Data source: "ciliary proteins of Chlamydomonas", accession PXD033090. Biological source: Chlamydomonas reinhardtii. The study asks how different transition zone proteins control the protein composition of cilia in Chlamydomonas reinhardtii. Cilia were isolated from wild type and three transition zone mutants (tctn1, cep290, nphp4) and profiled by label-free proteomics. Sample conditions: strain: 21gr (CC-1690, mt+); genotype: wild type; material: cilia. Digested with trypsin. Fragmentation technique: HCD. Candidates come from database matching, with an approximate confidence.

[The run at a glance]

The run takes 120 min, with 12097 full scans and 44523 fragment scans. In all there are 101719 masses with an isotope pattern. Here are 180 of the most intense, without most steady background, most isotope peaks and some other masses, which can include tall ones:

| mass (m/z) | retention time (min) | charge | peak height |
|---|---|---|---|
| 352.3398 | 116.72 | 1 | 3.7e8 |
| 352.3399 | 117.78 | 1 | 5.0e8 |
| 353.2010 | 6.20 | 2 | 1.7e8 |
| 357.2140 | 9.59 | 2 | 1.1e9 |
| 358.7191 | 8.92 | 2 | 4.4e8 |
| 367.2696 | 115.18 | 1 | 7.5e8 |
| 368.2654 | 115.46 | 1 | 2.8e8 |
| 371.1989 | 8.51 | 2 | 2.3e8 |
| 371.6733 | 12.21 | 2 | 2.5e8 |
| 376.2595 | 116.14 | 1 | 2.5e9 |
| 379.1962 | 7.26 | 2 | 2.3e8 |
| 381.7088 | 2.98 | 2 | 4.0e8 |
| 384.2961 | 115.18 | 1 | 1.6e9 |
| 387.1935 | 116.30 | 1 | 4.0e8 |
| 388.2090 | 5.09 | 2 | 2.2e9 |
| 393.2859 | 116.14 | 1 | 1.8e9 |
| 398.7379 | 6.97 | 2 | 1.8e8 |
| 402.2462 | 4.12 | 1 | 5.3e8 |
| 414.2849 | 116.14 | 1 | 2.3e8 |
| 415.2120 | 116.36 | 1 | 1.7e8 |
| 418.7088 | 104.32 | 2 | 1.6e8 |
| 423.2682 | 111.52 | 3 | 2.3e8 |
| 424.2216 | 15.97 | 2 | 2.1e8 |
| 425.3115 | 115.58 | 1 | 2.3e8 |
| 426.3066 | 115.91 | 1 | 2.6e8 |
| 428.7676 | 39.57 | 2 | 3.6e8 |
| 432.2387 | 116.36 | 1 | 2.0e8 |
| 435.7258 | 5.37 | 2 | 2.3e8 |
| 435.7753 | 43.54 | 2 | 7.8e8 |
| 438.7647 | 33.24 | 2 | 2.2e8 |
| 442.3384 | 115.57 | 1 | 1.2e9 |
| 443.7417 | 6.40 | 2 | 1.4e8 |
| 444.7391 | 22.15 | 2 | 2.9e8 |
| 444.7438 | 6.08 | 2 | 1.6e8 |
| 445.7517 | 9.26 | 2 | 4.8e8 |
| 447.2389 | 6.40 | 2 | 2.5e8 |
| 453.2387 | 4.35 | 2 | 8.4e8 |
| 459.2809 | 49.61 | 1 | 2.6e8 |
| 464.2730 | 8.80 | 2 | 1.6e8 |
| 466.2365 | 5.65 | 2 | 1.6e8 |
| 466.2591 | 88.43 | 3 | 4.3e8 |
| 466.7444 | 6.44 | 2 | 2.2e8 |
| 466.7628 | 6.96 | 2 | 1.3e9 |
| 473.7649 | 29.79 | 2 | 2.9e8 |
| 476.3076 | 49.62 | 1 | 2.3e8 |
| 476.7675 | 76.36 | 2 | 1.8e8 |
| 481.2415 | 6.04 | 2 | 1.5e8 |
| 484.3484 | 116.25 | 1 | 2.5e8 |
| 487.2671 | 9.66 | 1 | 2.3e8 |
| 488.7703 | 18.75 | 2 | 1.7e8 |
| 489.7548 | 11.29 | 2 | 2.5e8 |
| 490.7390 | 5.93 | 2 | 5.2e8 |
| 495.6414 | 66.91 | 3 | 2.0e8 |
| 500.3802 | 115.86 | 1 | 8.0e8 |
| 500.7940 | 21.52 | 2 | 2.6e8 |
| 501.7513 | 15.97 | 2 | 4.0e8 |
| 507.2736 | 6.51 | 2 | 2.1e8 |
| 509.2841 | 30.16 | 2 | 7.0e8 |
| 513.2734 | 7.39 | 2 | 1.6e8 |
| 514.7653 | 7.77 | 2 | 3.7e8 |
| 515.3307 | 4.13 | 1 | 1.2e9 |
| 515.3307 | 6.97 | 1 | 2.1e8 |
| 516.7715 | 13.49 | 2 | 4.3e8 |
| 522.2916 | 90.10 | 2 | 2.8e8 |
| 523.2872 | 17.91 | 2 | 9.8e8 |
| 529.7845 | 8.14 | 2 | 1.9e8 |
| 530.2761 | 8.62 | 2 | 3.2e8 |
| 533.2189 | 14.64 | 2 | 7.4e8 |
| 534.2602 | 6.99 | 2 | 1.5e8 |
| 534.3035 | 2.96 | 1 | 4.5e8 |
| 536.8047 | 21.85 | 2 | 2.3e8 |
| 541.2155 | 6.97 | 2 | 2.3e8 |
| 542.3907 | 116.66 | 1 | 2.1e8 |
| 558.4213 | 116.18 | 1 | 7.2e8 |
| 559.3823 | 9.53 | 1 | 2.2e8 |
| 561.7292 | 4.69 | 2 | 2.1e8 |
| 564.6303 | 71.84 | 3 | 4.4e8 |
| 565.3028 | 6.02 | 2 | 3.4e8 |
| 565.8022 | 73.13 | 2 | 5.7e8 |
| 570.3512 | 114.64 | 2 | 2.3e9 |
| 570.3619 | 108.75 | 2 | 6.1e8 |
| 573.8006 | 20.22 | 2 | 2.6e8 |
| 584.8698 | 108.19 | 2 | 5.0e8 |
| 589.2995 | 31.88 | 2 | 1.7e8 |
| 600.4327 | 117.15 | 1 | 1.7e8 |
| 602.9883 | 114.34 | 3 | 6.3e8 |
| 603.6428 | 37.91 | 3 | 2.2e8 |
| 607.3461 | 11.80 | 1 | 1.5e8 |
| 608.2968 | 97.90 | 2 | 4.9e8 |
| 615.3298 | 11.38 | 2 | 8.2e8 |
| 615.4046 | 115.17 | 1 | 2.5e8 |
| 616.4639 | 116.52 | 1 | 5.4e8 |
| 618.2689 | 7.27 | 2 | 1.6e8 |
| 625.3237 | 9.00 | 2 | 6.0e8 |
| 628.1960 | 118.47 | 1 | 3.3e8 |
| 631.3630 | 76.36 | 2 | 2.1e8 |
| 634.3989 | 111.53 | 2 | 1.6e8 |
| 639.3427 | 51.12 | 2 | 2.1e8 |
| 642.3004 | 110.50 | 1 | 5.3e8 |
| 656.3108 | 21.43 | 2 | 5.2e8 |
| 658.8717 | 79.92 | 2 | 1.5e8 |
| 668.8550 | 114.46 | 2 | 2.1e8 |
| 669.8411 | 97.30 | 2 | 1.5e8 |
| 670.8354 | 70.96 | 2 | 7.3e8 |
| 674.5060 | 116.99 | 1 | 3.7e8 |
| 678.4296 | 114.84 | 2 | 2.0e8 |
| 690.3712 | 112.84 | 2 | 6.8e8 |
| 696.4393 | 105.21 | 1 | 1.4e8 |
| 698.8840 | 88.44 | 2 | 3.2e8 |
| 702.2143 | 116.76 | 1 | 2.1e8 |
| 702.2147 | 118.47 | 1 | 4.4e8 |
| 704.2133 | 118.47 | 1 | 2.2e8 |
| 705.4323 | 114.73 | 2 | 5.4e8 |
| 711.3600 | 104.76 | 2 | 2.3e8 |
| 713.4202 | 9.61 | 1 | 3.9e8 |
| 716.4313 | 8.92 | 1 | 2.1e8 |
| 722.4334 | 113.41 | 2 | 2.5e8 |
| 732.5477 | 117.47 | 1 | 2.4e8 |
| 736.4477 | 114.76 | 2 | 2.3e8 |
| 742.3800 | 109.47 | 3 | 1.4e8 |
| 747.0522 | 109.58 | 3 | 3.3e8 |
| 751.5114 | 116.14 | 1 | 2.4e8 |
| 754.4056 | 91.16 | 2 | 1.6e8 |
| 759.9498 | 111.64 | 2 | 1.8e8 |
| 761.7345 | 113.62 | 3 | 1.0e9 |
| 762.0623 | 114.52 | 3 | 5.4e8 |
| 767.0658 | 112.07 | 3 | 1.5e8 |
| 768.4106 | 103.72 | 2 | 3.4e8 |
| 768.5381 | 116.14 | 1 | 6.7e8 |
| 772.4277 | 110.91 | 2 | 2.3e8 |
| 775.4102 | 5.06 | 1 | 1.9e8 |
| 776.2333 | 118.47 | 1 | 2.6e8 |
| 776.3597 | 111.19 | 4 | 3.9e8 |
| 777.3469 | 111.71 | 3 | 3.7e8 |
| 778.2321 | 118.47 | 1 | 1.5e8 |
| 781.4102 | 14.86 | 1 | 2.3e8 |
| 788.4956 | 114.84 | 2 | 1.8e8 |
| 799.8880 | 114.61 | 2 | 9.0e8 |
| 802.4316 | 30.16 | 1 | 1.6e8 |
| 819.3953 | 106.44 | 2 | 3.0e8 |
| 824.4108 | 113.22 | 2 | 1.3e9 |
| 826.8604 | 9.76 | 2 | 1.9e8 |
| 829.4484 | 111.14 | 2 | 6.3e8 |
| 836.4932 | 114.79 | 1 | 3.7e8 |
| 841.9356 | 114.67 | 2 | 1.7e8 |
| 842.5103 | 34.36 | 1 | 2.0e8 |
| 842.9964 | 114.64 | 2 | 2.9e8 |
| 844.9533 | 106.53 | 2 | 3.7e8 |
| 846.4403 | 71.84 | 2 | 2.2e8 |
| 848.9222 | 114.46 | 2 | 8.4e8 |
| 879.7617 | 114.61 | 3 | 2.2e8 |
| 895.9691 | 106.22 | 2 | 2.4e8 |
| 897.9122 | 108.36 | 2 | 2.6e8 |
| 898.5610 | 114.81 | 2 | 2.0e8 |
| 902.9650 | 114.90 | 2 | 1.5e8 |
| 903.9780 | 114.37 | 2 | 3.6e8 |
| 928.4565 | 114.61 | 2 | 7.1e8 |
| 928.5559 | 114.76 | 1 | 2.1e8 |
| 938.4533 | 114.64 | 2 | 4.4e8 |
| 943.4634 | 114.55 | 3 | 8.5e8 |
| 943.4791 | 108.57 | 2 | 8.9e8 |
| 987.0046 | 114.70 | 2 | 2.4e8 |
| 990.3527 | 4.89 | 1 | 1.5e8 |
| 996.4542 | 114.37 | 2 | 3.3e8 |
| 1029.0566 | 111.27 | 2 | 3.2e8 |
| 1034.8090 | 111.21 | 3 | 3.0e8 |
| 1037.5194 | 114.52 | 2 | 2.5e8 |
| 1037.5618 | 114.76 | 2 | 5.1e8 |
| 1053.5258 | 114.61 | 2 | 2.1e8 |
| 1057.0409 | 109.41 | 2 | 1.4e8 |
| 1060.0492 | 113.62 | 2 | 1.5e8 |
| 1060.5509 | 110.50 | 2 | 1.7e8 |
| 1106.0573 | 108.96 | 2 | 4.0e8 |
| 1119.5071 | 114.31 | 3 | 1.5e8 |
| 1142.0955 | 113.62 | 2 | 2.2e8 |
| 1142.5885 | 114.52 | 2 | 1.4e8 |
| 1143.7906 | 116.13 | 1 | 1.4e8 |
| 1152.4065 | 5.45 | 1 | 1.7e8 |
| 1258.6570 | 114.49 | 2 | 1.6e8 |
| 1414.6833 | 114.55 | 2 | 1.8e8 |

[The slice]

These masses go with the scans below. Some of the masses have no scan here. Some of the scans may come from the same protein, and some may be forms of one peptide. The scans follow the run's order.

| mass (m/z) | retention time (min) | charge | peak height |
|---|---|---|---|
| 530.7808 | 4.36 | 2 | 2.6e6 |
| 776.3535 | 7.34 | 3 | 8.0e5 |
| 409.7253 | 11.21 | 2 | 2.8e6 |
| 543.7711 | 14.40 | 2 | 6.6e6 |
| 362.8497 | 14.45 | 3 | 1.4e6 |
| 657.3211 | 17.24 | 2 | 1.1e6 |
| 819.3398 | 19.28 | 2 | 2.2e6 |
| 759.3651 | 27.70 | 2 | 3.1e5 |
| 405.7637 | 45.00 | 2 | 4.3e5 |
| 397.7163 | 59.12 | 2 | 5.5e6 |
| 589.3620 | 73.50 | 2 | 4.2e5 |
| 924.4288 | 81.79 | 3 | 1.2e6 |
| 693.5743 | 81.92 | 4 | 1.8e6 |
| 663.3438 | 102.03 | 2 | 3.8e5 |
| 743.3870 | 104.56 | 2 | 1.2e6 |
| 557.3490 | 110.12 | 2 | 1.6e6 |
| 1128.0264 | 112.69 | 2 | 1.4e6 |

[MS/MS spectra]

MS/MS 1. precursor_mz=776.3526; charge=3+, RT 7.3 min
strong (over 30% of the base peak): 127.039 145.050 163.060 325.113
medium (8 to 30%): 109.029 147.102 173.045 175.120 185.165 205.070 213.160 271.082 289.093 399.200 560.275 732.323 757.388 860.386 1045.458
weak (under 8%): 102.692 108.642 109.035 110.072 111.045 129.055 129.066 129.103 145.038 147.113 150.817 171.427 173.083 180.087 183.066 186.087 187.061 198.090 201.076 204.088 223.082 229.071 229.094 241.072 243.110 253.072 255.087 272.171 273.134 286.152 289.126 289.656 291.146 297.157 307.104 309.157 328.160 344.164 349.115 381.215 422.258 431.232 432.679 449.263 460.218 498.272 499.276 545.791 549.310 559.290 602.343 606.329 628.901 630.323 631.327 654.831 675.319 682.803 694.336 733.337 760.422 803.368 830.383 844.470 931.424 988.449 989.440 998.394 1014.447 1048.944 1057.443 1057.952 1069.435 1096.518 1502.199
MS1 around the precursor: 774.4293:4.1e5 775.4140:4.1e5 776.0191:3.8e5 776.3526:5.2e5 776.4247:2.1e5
Proposed sequence: VISGASSHGDGGAGGAGGAGAGDEQQR at M+1
Confidence: 0.90
From: Inositol polyphosphate-related phosphatase domain-containing protein (CHLRE_11g467546v5, A0A2K3D791)
What each peak is:
* 175.120 = y1
* 431.232 = y3
* 560.275 = y4
* 675.319 = y5
* 732.323 = y6
* 803.368 = y7
* 860.386 = y8
* 931.424 = y9
* 988.449 = y10
* 1045.458 = y11
* 1057.443 = y25++
* 213.160 = b2
* 1096.518 = b13
* 286.152 = y2-NH3
* 1048.944 = y25-NH3++
* 185.165 = a2
* 186.087 = GGA internal
* 243.110 = GGAG internal
* 110.072 = immonium H
* 1057.952 = y25++ M+1

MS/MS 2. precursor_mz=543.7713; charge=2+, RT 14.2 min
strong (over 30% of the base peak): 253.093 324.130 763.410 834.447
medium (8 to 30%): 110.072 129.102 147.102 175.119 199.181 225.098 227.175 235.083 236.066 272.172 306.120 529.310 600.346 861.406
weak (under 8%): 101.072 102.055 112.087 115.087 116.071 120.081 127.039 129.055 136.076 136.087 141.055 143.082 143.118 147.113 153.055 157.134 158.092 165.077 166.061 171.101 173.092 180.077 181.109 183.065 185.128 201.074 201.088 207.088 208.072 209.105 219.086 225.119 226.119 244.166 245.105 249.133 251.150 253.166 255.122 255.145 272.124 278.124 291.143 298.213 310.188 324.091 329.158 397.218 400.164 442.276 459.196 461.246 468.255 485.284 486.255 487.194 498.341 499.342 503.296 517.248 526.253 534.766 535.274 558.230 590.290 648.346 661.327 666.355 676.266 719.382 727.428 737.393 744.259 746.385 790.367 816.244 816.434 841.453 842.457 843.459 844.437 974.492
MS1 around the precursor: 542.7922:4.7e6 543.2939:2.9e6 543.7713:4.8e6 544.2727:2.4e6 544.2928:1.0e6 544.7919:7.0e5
Proposed sequence: DHAYASGIRP
Confidence: 0.99
From: Uncharacterized protein (CHLRE_08g358561v5, A0A2K3DGA2)
What each peak is:
* 116.071 = y1
* 272.172 = y2
* 442.276 = y4
* 529.310 = y5
* 600.346 = y6
* 763.410 = y7
* 834.447 = y8
* 486.255 = y9++
* 253.093 = b2
* 324.130 = b3
* 487.194 = b4
* 558.230 = b5
* 255.145 = y2-NH3
* 746.385 = y7-NH3
* 816.434 = y8-H2O
* 235.083 = b2-H2O
* 306.120 = b3-H2O
* 225.098 = a2
* 459.196 = a4
* 534.766 = p-H2O++
* 181.109 = HA-CO internal
* 209.105 = HA internal
* 110.072 = immonium H
* 112.087 = immonium R-NH3
* 136.076 = immonium Y
Probable co-eluting peptide: LLAEAEQSAR/2 at m/z 544.29, with y1 175.119, b2 227.175, b3 298.213, y4 461.246, y5 590.290, y6 661.327, y7 790.367, y8 861.406, y9 974.492

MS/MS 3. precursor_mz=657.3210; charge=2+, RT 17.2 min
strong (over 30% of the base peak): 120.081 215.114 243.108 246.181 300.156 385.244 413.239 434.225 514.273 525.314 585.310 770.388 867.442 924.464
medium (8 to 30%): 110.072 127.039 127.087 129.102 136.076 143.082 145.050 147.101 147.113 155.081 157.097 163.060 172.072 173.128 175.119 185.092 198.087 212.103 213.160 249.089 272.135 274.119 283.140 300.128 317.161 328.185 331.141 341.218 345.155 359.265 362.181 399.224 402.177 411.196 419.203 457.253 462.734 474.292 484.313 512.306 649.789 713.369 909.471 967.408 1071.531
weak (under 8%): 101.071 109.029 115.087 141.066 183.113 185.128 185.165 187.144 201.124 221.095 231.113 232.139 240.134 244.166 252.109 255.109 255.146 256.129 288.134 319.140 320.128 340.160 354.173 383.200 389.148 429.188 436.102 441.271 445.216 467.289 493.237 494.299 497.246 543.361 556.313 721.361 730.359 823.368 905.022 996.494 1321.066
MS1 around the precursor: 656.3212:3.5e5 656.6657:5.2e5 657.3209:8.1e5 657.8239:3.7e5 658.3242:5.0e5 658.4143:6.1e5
Proposed sequence: GGGAFGPGGAAGPGQR
Confidence: 0.99
From: Uncharacterized protein (CHLRE_12g497000v5, A0A2K3D3I5)
What each peak is:
* 175.119 = y1
* 457.253 = y4
* 514.273 = y5
* 585.310 = y6
* 713.369 = y8
* 770.388 = y9
* 867.442 = y10
* 434.225 = y10++
* 924.464 = y11
* 462.734 = y11++
* 1071.531 = y12
* 172.072 = b3
* 243.108 = b4
* 497.246 = y5-NH3
* 429.188 = b6-H2O
* 215.114 = a4
* 212.103 = GPG internal
* 283.140 = PGQ internal
* 340.160 = GPGQ internal
* 411.196 = PGGAAG internal
* 101.071 = immonium Q
* 120.081 = immonium F

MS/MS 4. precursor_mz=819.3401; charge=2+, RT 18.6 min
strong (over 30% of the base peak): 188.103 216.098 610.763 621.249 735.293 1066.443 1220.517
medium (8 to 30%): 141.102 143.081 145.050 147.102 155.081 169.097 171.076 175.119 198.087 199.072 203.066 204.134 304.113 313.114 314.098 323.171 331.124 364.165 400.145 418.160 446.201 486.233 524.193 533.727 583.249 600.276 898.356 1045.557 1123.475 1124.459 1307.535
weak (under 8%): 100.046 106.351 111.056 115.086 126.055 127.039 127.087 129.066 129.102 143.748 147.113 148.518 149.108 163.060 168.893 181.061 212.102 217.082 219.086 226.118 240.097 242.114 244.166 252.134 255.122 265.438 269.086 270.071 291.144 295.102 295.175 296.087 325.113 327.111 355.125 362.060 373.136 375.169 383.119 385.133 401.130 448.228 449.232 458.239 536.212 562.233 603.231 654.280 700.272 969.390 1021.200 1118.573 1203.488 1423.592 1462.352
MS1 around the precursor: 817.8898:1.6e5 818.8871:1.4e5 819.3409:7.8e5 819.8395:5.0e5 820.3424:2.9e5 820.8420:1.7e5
Proposed sequence: NTDSPGPAYNPC[Carbamidomethyl]C[Carbamidomethyl]GK
Confidence: 0.99
From: Uncharacterized protein (CHLRE_08g358561v5, A0A2K3DGA2)
What each peak is:
* 147.113 = y1
* 204.134 = y2
* 364.165 = y3
* 524.193 = y4
* 621.249 = y5
* 735.293 = y6
* 898.356 = y7
* 969.390 = y8
* 1066.443 = y9
* 533.727 = y9++
* 1123.475 = y10
* 562.233 = y10++
* 1220.517 = y11
* 610.763 = y11++
* 654.280 = y12++
* 216.098 = b2
* 331.124 = b3
* 418.160 = b4
* 129.102 = y1-H2O
* 1203.488 = y11-NH3
* 198.087 = b2-H2O
* 199.072 = b2-NH3
* 313.114 = b3-H2O
* 314.098 = b3-NH3
* 400.145 = b4-H2O
* 401.130 = b4-NH3
* 188.103 = a2
* 127.087 = PG-CO internal
* 141.102 = PA-CO internal
* 155.081 = PG internal
* 169.097 = PA internal
* 203.066 = DS internal
* 212.102 = NP internal
* 217.082 = TD internal
* 226.118 = GPA internal
* 242.114 = SPG internal
* 252.134 = PGP internal
* 304.113 = TDS internal
* 323.171 = PGPA internal
* 375.169 = YNP internal
* 446.201 = PAYN internal
* 486.233 = PGPAY internal
* 600.276 = PGPAYN internal

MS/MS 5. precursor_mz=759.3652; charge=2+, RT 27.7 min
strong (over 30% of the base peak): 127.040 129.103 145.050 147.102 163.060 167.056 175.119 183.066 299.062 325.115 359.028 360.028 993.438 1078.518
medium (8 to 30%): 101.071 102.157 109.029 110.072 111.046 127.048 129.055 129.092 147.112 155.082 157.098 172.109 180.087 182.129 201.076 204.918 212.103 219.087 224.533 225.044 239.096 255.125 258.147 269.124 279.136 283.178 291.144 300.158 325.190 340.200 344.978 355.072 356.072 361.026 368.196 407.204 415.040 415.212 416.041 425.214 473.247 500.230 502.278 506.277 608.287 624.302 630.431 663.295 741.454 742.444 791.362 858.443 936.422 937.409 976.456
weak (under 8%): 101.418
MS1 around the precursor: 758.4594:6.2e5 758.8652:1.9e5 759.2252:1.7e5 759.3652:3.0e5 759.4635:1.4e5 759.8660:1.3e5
Proposed sequence: GVGGPGVGGSTSMPNSR at M+1
Confidence: 0.90
From: Uncharacterized protein (CHLRE_12g497000v5, A0A2K3D3I5)
What each peak is:
* 175.119 = y1
* 473.247 = y4
* 936.422 = y9
* 993.438 = y10
* 157.098 = b2
* 368.196 = b5
* 425.214 = b6
* 407.204 = b6-H2O
* 506.277 = b7-H2O
* 129.103 = a2
* 340.200 = a5

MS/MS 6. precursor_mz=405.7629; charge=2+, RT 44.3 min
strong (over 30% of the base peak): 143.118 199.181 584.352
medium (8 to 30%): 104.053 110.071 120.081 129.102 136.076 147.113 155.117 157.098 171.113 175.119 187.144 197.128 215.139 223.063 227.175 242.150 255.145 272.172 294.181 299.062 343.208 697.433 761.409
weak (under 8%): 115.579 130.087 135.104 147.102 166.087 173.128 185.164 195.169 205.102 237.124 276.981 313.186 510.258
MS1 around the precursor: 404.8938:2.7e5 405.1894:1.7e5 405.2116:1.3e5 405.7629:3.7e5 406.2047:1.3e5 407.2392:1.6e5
Proposed sequence: ILGALAPR
Confidence: 0.98
From: Uncharacterized protein (CHLRE_12g497000v5, A0A2K3D3I5)
What each peak is:
* 175.119 = y1
* 272.172 = y2
* 343.208 = y3
* 584.352 = y6
* 697.433 = y7
* 227.175 = b2
* 255.145 = y2-NH3
* 199.181 = a2
* 143.118 = LG-CO internal
* 171.113 = LG internal
* 242.150 = LGA internal
* 313.186 = GALA internal

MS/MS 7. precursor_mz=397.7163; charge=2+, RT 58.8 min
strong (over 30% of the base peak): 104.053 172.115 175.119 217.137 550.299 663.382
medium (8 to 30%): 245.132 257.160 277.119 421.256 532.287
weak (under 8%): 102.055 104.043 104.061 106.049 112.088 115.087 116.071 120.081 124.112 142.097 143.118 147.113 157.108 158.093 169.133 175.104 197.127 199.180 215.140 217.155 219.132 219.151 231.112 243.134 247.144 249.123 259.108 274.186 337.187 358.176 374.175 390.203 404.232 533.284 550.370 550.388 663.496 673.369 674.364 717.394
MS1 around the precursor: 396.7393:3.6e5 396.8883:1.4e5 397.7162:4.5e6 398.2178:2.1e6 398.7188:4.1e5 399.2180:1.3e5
Proposed sequence: unknown

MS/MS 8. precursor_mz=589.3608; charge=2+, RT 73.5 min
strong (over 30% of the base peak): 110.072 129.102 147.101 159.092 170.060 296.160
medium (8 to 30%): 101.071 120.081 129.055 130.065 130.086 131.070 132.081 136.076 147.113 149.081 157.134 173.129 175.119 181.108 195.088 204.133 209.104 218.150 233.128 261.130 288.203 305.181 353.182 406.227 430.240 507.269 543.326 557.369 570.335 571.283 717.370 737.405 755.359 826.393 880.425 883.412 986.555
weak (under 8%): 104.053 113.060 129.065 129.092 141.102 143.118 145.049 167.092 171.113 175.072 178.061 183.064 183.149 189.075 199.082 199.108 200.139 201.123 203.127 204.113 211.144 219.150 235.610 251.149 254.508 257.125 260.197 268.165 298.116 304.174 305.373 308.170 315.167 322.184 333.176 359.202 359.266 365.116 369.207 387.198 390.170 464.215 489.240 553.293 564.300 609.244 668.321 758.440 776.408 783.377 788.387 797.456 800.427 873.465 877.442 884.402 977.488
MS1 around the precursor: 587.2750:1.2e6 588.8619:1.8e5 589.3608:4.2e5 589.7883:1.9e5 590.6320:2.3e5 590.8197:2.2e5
Proposed sequence: HAIANLPTVLK at M+1
Confidence: 0.90
From: Uncharacterized protein (CHLRE_12g497000v5, A0A2K3D3I5)
What each peak is:
* 147.113 = y1
* 260.197 = y2
* 359.266 = y3
* 557.369 = y5
* 209.104 = b2
* 322.184 = b3
* 507.269 = b5
* 359.202 = b7++
* 129.102 = y1-H2O
* 130.086 = y1-NH3
* 304.174 = b3-H2O
* 181.108 = a2
* 110.072 = immonium H

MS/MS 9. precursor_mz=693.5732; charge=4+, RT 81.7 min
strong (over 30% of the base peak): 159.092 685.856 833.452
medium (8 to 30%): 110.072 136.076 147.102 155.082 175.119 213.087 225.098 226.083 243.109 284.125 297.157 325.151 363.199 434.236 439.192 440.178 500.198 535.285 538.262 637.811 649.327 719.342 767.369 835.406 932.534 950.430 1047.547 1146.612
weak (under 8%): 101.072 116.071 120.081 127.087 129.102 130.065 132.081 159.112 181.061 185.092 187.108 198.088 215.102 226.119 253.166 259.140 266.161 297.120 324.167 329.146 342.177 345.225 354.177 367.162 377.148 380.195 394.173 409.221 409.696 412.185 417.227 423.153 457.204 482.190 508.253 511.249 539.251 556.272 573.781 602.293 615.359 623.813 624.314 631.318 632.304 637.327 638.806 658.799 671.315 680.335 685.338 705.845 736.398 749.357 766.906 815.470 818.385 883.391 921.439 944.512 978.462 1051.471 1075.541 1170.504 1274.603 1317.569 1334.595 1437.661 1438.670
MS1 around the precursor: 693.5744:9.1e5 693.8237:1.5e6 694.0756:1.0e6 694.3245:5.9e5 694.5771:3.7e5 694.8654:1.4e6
Proposed sequence: HKGDELSPGPGAGAYPDATDWNTASTR
Confidence: 0.99
From: Uncharacterized protein (CHLRE_08g358561v5, A0A2K3DGA2)
What each peak is:
* 175.119 = y1
* 363.199 = y3
* 434.236 = y4
* 535.285 = y5
* 649.327 = y6
* 835.406 = y7
* 950.430 = y8
* 1051.471 = y9
* 1334.595 = y12
* 266.161 = b2
* 680.335 = b6
* 767.369 = b7
* 921.439 = b9
* 538.262 = b11++
* 573.781 = b12++
* 602.293 = b13++
* 1274.603 = b14
* 637.811 = b14++
* 719.342 = b15++
* 259.140 = y2-NH3
* 631.318 = y6-H2O
* 632.304 = y6-NH3
* 818.385 = y7-NH3
* 409.696 = y7-NH3++
* 1317.569 = y12-NH3
* 658.799 = y12-H2O++
* 749.357 = b7-H2O
* 226.119 = PGA internal
* 284.125 = PDA internal
* 354.177 = PGAGA internal
* 380.195 = PGPGA internal
* 500.198 = PDATD internal
* 110.072 = immonium H
* 136.076 = immonium Y
* 159.092 = immonium W

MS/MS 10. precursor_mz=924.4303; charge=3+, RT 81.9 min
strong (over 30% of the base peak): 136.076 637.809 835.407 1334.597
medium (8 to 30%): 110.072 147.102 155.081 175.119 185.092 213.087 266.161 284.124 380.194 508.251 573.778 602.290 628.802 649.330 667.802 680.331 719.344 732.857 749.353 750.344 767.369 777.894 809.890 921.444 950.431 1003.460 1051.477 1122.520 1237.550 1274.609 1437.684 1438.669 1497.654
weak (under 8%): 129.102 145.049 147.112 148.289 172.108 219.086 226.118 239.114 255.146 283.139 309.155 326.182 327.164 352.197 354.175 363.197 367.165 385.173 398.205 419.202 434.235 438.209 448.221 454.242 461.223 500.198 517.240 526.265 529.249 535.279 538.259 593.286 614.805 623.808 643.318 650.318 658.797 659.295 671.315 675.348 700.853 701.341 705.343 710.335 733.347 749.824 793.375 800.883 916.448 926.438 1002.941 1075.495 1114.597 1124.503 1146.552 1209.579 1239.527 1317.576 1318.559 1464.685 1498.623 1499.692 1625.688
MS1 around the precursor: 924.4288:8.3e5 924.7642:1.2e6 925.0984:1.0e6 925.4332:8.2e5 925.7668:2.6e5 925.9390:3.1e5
The same neutral mass as scan 9, in a different charge state and at about the same time. Shared peaks include that scan's y3, y4, y5, y6, y7, y8, y9 and y12.
Proposed sequence: HKGDELSPGPGAGAYPDATDWNTASTR
Confidence: 0.99
From: Uncharacterized protein (CHLRE_08g358561v5, A0A2K3DGA2)
What each peak is:
* 175.119 = y1
* 363.197 = y3
* 434.235 = y4
* 535.279 = y5
* 649.330 = y6
* 835.407 = y7
* 950.431 = y8
* 1051.477 = y9
* 1122.520 = y10
* 1237.550 = y11
* 1334.597 = y12
* 667.802 = y12++
* 1497.654 = y13
* 1002.941 = y20++
* 266.161 = b2
* 438.209 = b4
* 680.331 = b6
* 767.369 = b7
* 921.444 = b9
* 461.223 = b9++
* 538.259 = b11++
* 1146.552 = b12
* 573.778 = b12++
* 602.290 = b13++
* 1274.609 = b14
* 637.809 = b14++
* 1437.684 = b15
* 719.344 = b15++
* 517.240 = y9-H2O++
* 1317.576 = y12-NH3
* 658.797 = y12-H2O++
* 659.295 = y12-NH3++
* 749.353 = b7-H2O
* 750.344 = b7-NH3
* 529.249 = b11-H2O++
* 593.286 = b13-H2O++
* 628.802 = b14-H2O++
* 710.335 = b15-H2O++
* 155.081 = PG internal
* 185.092 = SP internal
* 213.087 = PD internal
* 226.118 = PGA internal
* 283.139 = GPGA internal
* 284.124 = PDA internal
* 309.155 = PGPG internal
* 354.175 = PGAGA internal
* 380.194 = PGPGA internal
* 385.173 = PDAT internal
* 500.198 = PDATD internal
* 110.072 = immonium H
* 136.076 = immonium Y

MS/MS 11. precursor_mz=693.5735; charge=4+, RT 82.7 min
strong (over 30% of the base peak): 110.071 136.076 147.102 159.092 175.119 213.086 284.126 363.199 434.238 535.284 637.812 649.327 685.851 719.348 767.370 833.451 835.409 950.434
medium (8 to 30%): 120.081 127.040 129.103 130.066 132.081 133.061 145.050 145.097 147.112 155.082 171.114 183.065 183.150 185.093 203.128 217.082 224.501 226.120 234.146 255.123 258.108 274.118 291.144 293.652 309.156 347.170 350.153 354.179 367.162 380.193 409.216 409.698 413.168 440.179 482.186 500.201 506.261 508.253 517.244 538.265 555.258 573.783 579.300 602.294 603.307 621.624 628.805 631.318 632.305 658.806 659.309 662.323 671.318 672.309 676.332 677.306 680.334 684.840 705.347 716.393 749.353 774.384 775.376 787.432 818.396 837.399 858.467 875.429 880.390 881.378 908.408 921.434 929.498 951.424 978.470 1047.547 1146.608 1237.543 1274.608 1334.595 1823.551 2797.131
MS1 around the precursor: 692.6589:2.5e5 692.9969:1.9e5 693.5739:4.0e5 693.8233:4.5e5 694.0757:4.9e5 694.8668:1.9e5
Same precursor as scan 9. Shared peaks include scan 9's y1, y3, y4, y5, y6, y7, y8 and y12.
Proposed sequence: HKGDELSPGPGAGAYPDATDWNTASTR
Confidence: 0.99
From: Uncharacterized protein (CHLRE_08g358561v5, A0A2K3DGA2)
What each peak is:
* 175.119 = y1
* 363.199 = y3
* 434.238 = y4
* 535.284 = y5
* 649.327 = y6
* 835.409 = y7
* 950.434 = y8
* 1237.543 = y11
* 1334.595 = y12
* 659.309 = y26++++
* 284.126 = b5++
* 680.334 = b6
* 767.370 = b7
* 921.434 = b9
* 538.265 = b11++
* 573.783 = b12++
* 602.294 = b13++
* 1274.608 = b14
* 637.812 = b14++
* 719.348 = b15++
* 631.318 = y6-H2O
* 632.305 = y6-NH3
* 409.698 = y7-NH3++
* 517.244 = y9-H2O++
* 658.806 = y12-H2O++
* 662.323 = b6-H2O
* 749.353 = b7-H2O
* 628.805 = b14-H2O++
* 155.082 = PG internal
* 185.093 = SP internal
* 213.086 = PD internal
* 217.082 = TD internal
* 226.120 = PGA internal
* 309.156 = PGPG internal
* 354.179 = PGAGA internal
* 380.193 = PGPGA internal
* 500.201 = PDATD internal
* 110.071 = immonium H
* 136.076 = immonium Y
* 159.092 = immonium W

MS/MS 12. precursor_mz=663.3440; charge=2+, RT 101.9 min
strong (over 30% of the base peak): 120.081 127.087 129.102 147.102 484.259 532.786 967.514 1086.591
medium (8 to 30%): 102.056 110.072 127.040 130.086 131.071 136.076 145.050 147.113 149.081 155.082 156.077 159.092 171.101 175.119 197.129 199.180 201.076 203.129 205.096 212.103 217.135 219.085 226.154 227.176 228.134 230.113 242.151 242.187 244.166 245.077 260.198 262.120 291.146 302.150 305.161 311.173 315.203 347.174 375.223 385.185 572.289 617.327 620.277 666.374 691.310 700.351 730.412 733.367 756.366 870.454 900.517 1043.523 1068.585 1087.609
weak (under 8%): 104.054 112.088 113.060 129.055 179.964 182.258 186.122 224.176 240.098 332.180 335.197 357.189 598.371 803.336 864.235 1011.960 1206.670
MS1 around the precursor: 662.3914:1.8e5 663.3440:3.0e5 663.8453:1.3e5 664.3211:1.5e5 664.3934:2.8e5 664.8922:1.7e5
Proposed sequence: FGGPPGLQNRPW
Confidence: 0.99
From: Uncharacterized protein (CHLRE_08g358561v5, A0A2K3DGA2)
What each peak is:
* 302.150 = y2
* 572.289 = y4
* 700.351 = y5
* 870.454 = y7
* 967.514 = y8
* 484.259 = y8++
* 532.786 = y9++
* 205.096 = b2
* 262.120 = b3
* 212.103 = GGP internal
* 112.088 = immonium R-NH3
* 120.081 = immonium F
* 159.092 = immonium W

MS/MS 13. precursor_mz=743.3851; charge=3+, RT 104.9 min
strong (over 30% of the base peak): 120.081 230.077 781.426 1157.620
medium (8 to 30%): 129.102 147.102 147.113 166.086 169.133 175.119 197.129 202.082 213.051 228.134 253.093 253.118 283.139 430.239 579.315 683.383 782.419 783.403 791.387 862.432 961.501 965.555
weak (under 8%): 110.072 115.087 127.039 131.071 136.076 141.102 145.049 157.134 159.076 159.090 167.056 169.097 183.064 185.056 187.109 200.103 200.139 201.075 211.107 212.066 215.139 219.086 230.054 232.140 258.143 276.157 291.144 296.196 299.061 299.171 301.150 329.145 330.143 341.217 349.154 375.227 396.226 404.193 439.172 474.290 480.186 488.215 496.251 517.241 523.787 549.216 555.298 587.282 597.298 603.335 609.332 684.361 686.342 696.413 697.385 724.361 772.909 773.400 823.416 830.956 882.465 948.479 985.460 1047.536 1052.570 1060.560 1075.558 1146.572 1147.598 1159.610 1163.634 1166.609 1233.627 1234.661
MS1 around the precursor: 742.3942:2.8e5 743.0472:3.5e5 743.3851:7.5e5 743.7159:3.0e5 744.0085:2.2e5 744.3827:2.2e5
Proposed sequence: SGFGMSVPANLNSPGKPGVPASR at M+1
Confidence: 0.99
From: Uncharacterized protein (CHLRE_12g497000v5, A0A2K3D3I5)
What each peak is:
* 175.119 = y1
* 430.239 = y4
* 683.383 = y7
* 965.555 = y10
* 1052.570 = y11
* 1166.609 = y12
* 697.385 = y14++
* 781.426 = y16++
* 830.956 = y17++
* 349.154 = b4
* 480.186 = b5
* 772.909 = y16-NH3++
* 549.216 = b6-H2O
* 120.081 = immonium F

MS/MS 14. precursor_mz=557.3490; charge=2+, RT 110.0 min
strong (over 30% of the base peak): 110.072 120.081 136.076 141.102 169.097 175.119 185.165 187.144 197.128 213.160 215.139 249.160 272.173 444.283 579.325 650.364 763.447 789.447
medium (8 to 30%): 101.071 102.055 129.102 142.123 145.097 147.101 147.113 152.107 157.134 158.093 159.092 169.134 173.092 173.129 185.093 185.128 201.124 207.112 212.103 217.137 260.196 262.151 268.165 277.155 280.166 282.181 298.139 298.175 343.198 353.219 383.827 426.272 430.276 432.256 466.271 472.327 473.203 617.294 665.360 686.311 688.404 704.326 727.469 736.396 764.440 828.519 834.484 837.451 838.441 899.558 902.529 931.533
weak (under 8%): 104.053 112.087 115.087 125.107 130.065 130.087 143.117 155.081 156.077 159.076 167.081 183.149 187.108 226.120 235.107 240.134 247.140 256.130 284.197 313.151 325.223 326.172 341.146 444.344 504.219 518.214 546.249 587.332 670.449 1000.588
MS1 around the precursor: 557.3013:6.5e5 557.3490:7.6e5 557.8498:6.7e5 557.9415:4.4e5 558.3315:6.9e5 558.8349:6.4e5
Proposed sequence: LTATGLLPSLK
Confidence: 0.99
From: Uncharacterized protein (CHLRE_12g497000v5, A0A2K3D3I5)
What each peak is:
* 147.113 = y1
* 260.196 = y2
* 444.283 = y4
* 670.449 = y6
* 727.469 = y7
* 828.519 = y8
* 899.558 = y9
* 215.139 = b2
* 129.102 = y1-H2O
* 130.087 = y1-NH3
* 426.272 = y4-H2O
* 197.128 = b2-H2O
* 268.165 = b3-H2O
* 187.144 = a2
* 280.166 = LPS-H2O internal
* 284.197 = GLL internal
* 298.175 = LPS internal
* 343.198 = ATGL internal
Probable co-eluting peptide: VLITTDLLAR/2 at m/z 557.85, with y1 175.119, b2 213.160, y4 472.327, y6 688.404, y7 789.447, y8 902.529

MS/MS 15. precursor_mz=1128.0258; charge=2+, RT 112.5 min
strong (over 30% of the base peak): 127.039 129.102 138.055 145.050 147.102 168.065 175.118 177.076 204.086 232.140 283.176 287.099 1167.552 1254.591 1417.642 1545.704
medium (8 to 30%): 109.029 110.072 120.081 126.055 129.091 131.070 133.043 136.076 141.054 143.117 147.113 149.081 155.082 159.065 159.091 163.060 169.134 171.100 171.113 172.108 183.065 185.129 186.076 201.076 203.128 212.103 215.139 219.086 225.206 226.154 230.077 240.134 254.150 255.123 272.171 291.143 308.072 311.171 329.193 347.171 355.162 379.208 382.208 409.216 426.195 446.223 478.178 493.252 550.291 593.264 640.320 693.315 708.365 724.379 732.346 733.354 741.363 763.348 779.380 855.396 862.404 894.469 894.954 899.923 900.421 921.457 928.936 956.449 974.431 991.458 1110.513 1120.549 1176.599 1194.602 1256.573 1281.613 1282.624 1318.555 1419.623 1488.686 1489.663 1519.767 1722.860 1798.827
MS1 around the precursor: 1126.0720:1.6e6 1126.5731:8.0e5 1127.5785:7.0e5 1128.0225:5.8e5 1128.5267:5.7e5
Proposed sequence: DNGLGPGVGAYSPNTNTFNFGR
Confidence: 0.99
From: Uncharacterized protein (CHLRE_08g358561v5, A0A2K3DGA2)
What each peak is:
* 175.118 = y1
* 232.140 = y2
* 379.208 = y3
* 493.252 = y4
* 640.320 = y5
* 741.363 = y6
* 855.396 = y7
* 956.449 = y8
* 1167.552 = y10
* 1254.591 = y11
* 1417.642 = y12
* 1488.686 = y13
* 1545.704 = y14
* 1798.827 = y17
* 899.923 = y17++
* 230.077 = b2
* 287.099 = b3
* 593.264 = b7-H2O
* 693.315 = b8-NH3
* 212.103 = GPG internal
* 254.150 = PGV internal
* 311.171 = GPGV internal
* 382.208 = PGVGA internal
* 120.081 = immonium F
* 136.076 = immonium Y
* 900.421 = y17++ M+1

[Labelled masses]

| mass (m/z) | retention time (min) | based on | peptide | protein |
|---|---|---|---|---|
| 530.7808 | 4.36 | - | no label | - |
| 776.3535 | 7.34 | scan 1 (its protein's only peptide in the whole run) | VISGASSHGDGGAGGAGGAGAGDEQQR at M+1 | Inositol polyphosphate-related phosphatase domain-containing protein (A0A2K3D791) (rests on one peptide) |
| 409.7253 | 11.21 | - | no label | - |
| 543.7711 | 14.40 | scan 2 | DHAYASGIRP | Uncharacterized protein (A0A2K3DGA2) |
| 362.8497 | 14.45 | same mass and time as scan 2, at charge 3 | DHAYASGIRP | Uncharacterized protein (A0A2K3DGA2) |
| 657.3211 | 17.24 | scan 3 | GGGAFGPGGAAGPGQR | Uncharacterized protein (A0A2K3D3I5) |
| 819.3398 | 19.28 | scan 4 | NTDSPGPAYNPC[Carbamidomethyl]C[Carbamidomethyl]GK | Uncharacterized protein (A0A2K3DGA2) |
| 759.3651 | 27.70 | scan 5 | GVGGPGVGGSTSMPNSR at M+1 | Uncharacterized protein (A0A2K3D3I5) |
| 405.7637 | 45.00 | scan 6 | ILGALAPR | Uncharacterized protein (A0A2K3D3I5) |
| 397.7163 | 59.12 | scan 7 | no label | - |
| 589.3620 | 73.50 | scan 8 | HAIANLPTVLK at M+1 | Uncharacterized protein (A0A2K3D3I5) |
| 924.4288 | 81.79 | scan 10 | HKGDELSPGPGAGAYPDATDWNTASTR | Uncharacterized protein (A0A2K3DGA2) |
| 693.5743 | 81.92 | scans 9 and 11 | HKGDELSPGPGAGAYPDATDWNTASTR | Uncharacterized protein (A0A2K3DGA2) |
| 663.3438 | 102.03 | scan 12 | FGGPPGLQNRPW | Uncharacterized protein (A0A2K3DGA2) |
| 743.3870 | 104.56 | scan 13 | SGFGMSVPANLNSPGKPGVPASR at M+1 | Uncharacterized protein (A0A2K3D3I5) |
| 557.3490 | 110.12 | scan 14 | LTATGLLPSLK | Uncharacterized protein (A0A2K3D3I5) |
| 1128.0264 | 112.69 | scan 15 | DNGLGPGVGAYSPNTNTFNFGR | Uncharacterized protein (A0A2K3DGA2) |

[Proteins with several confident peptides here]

- Scans 2, 4, 9, 10, 11, 12 and 15: 5 peptides of Uncharacterized protein (CHLRE_08g358561v5, A0A2K3DGA2). These scans cover residues 25-63, 99-120, 168-182 and 244-253 of its 253 residues.
- Scans 3, 5, 6, 8, 13 and 14: 6 peptides of Uncharacterized protein (CHLRE_12g497000v5, A0A2K3D3I5). These scans cover residues 62-72, 186-193, 587-597, 755-770, 796-812 and 828-850 of its 948 residues.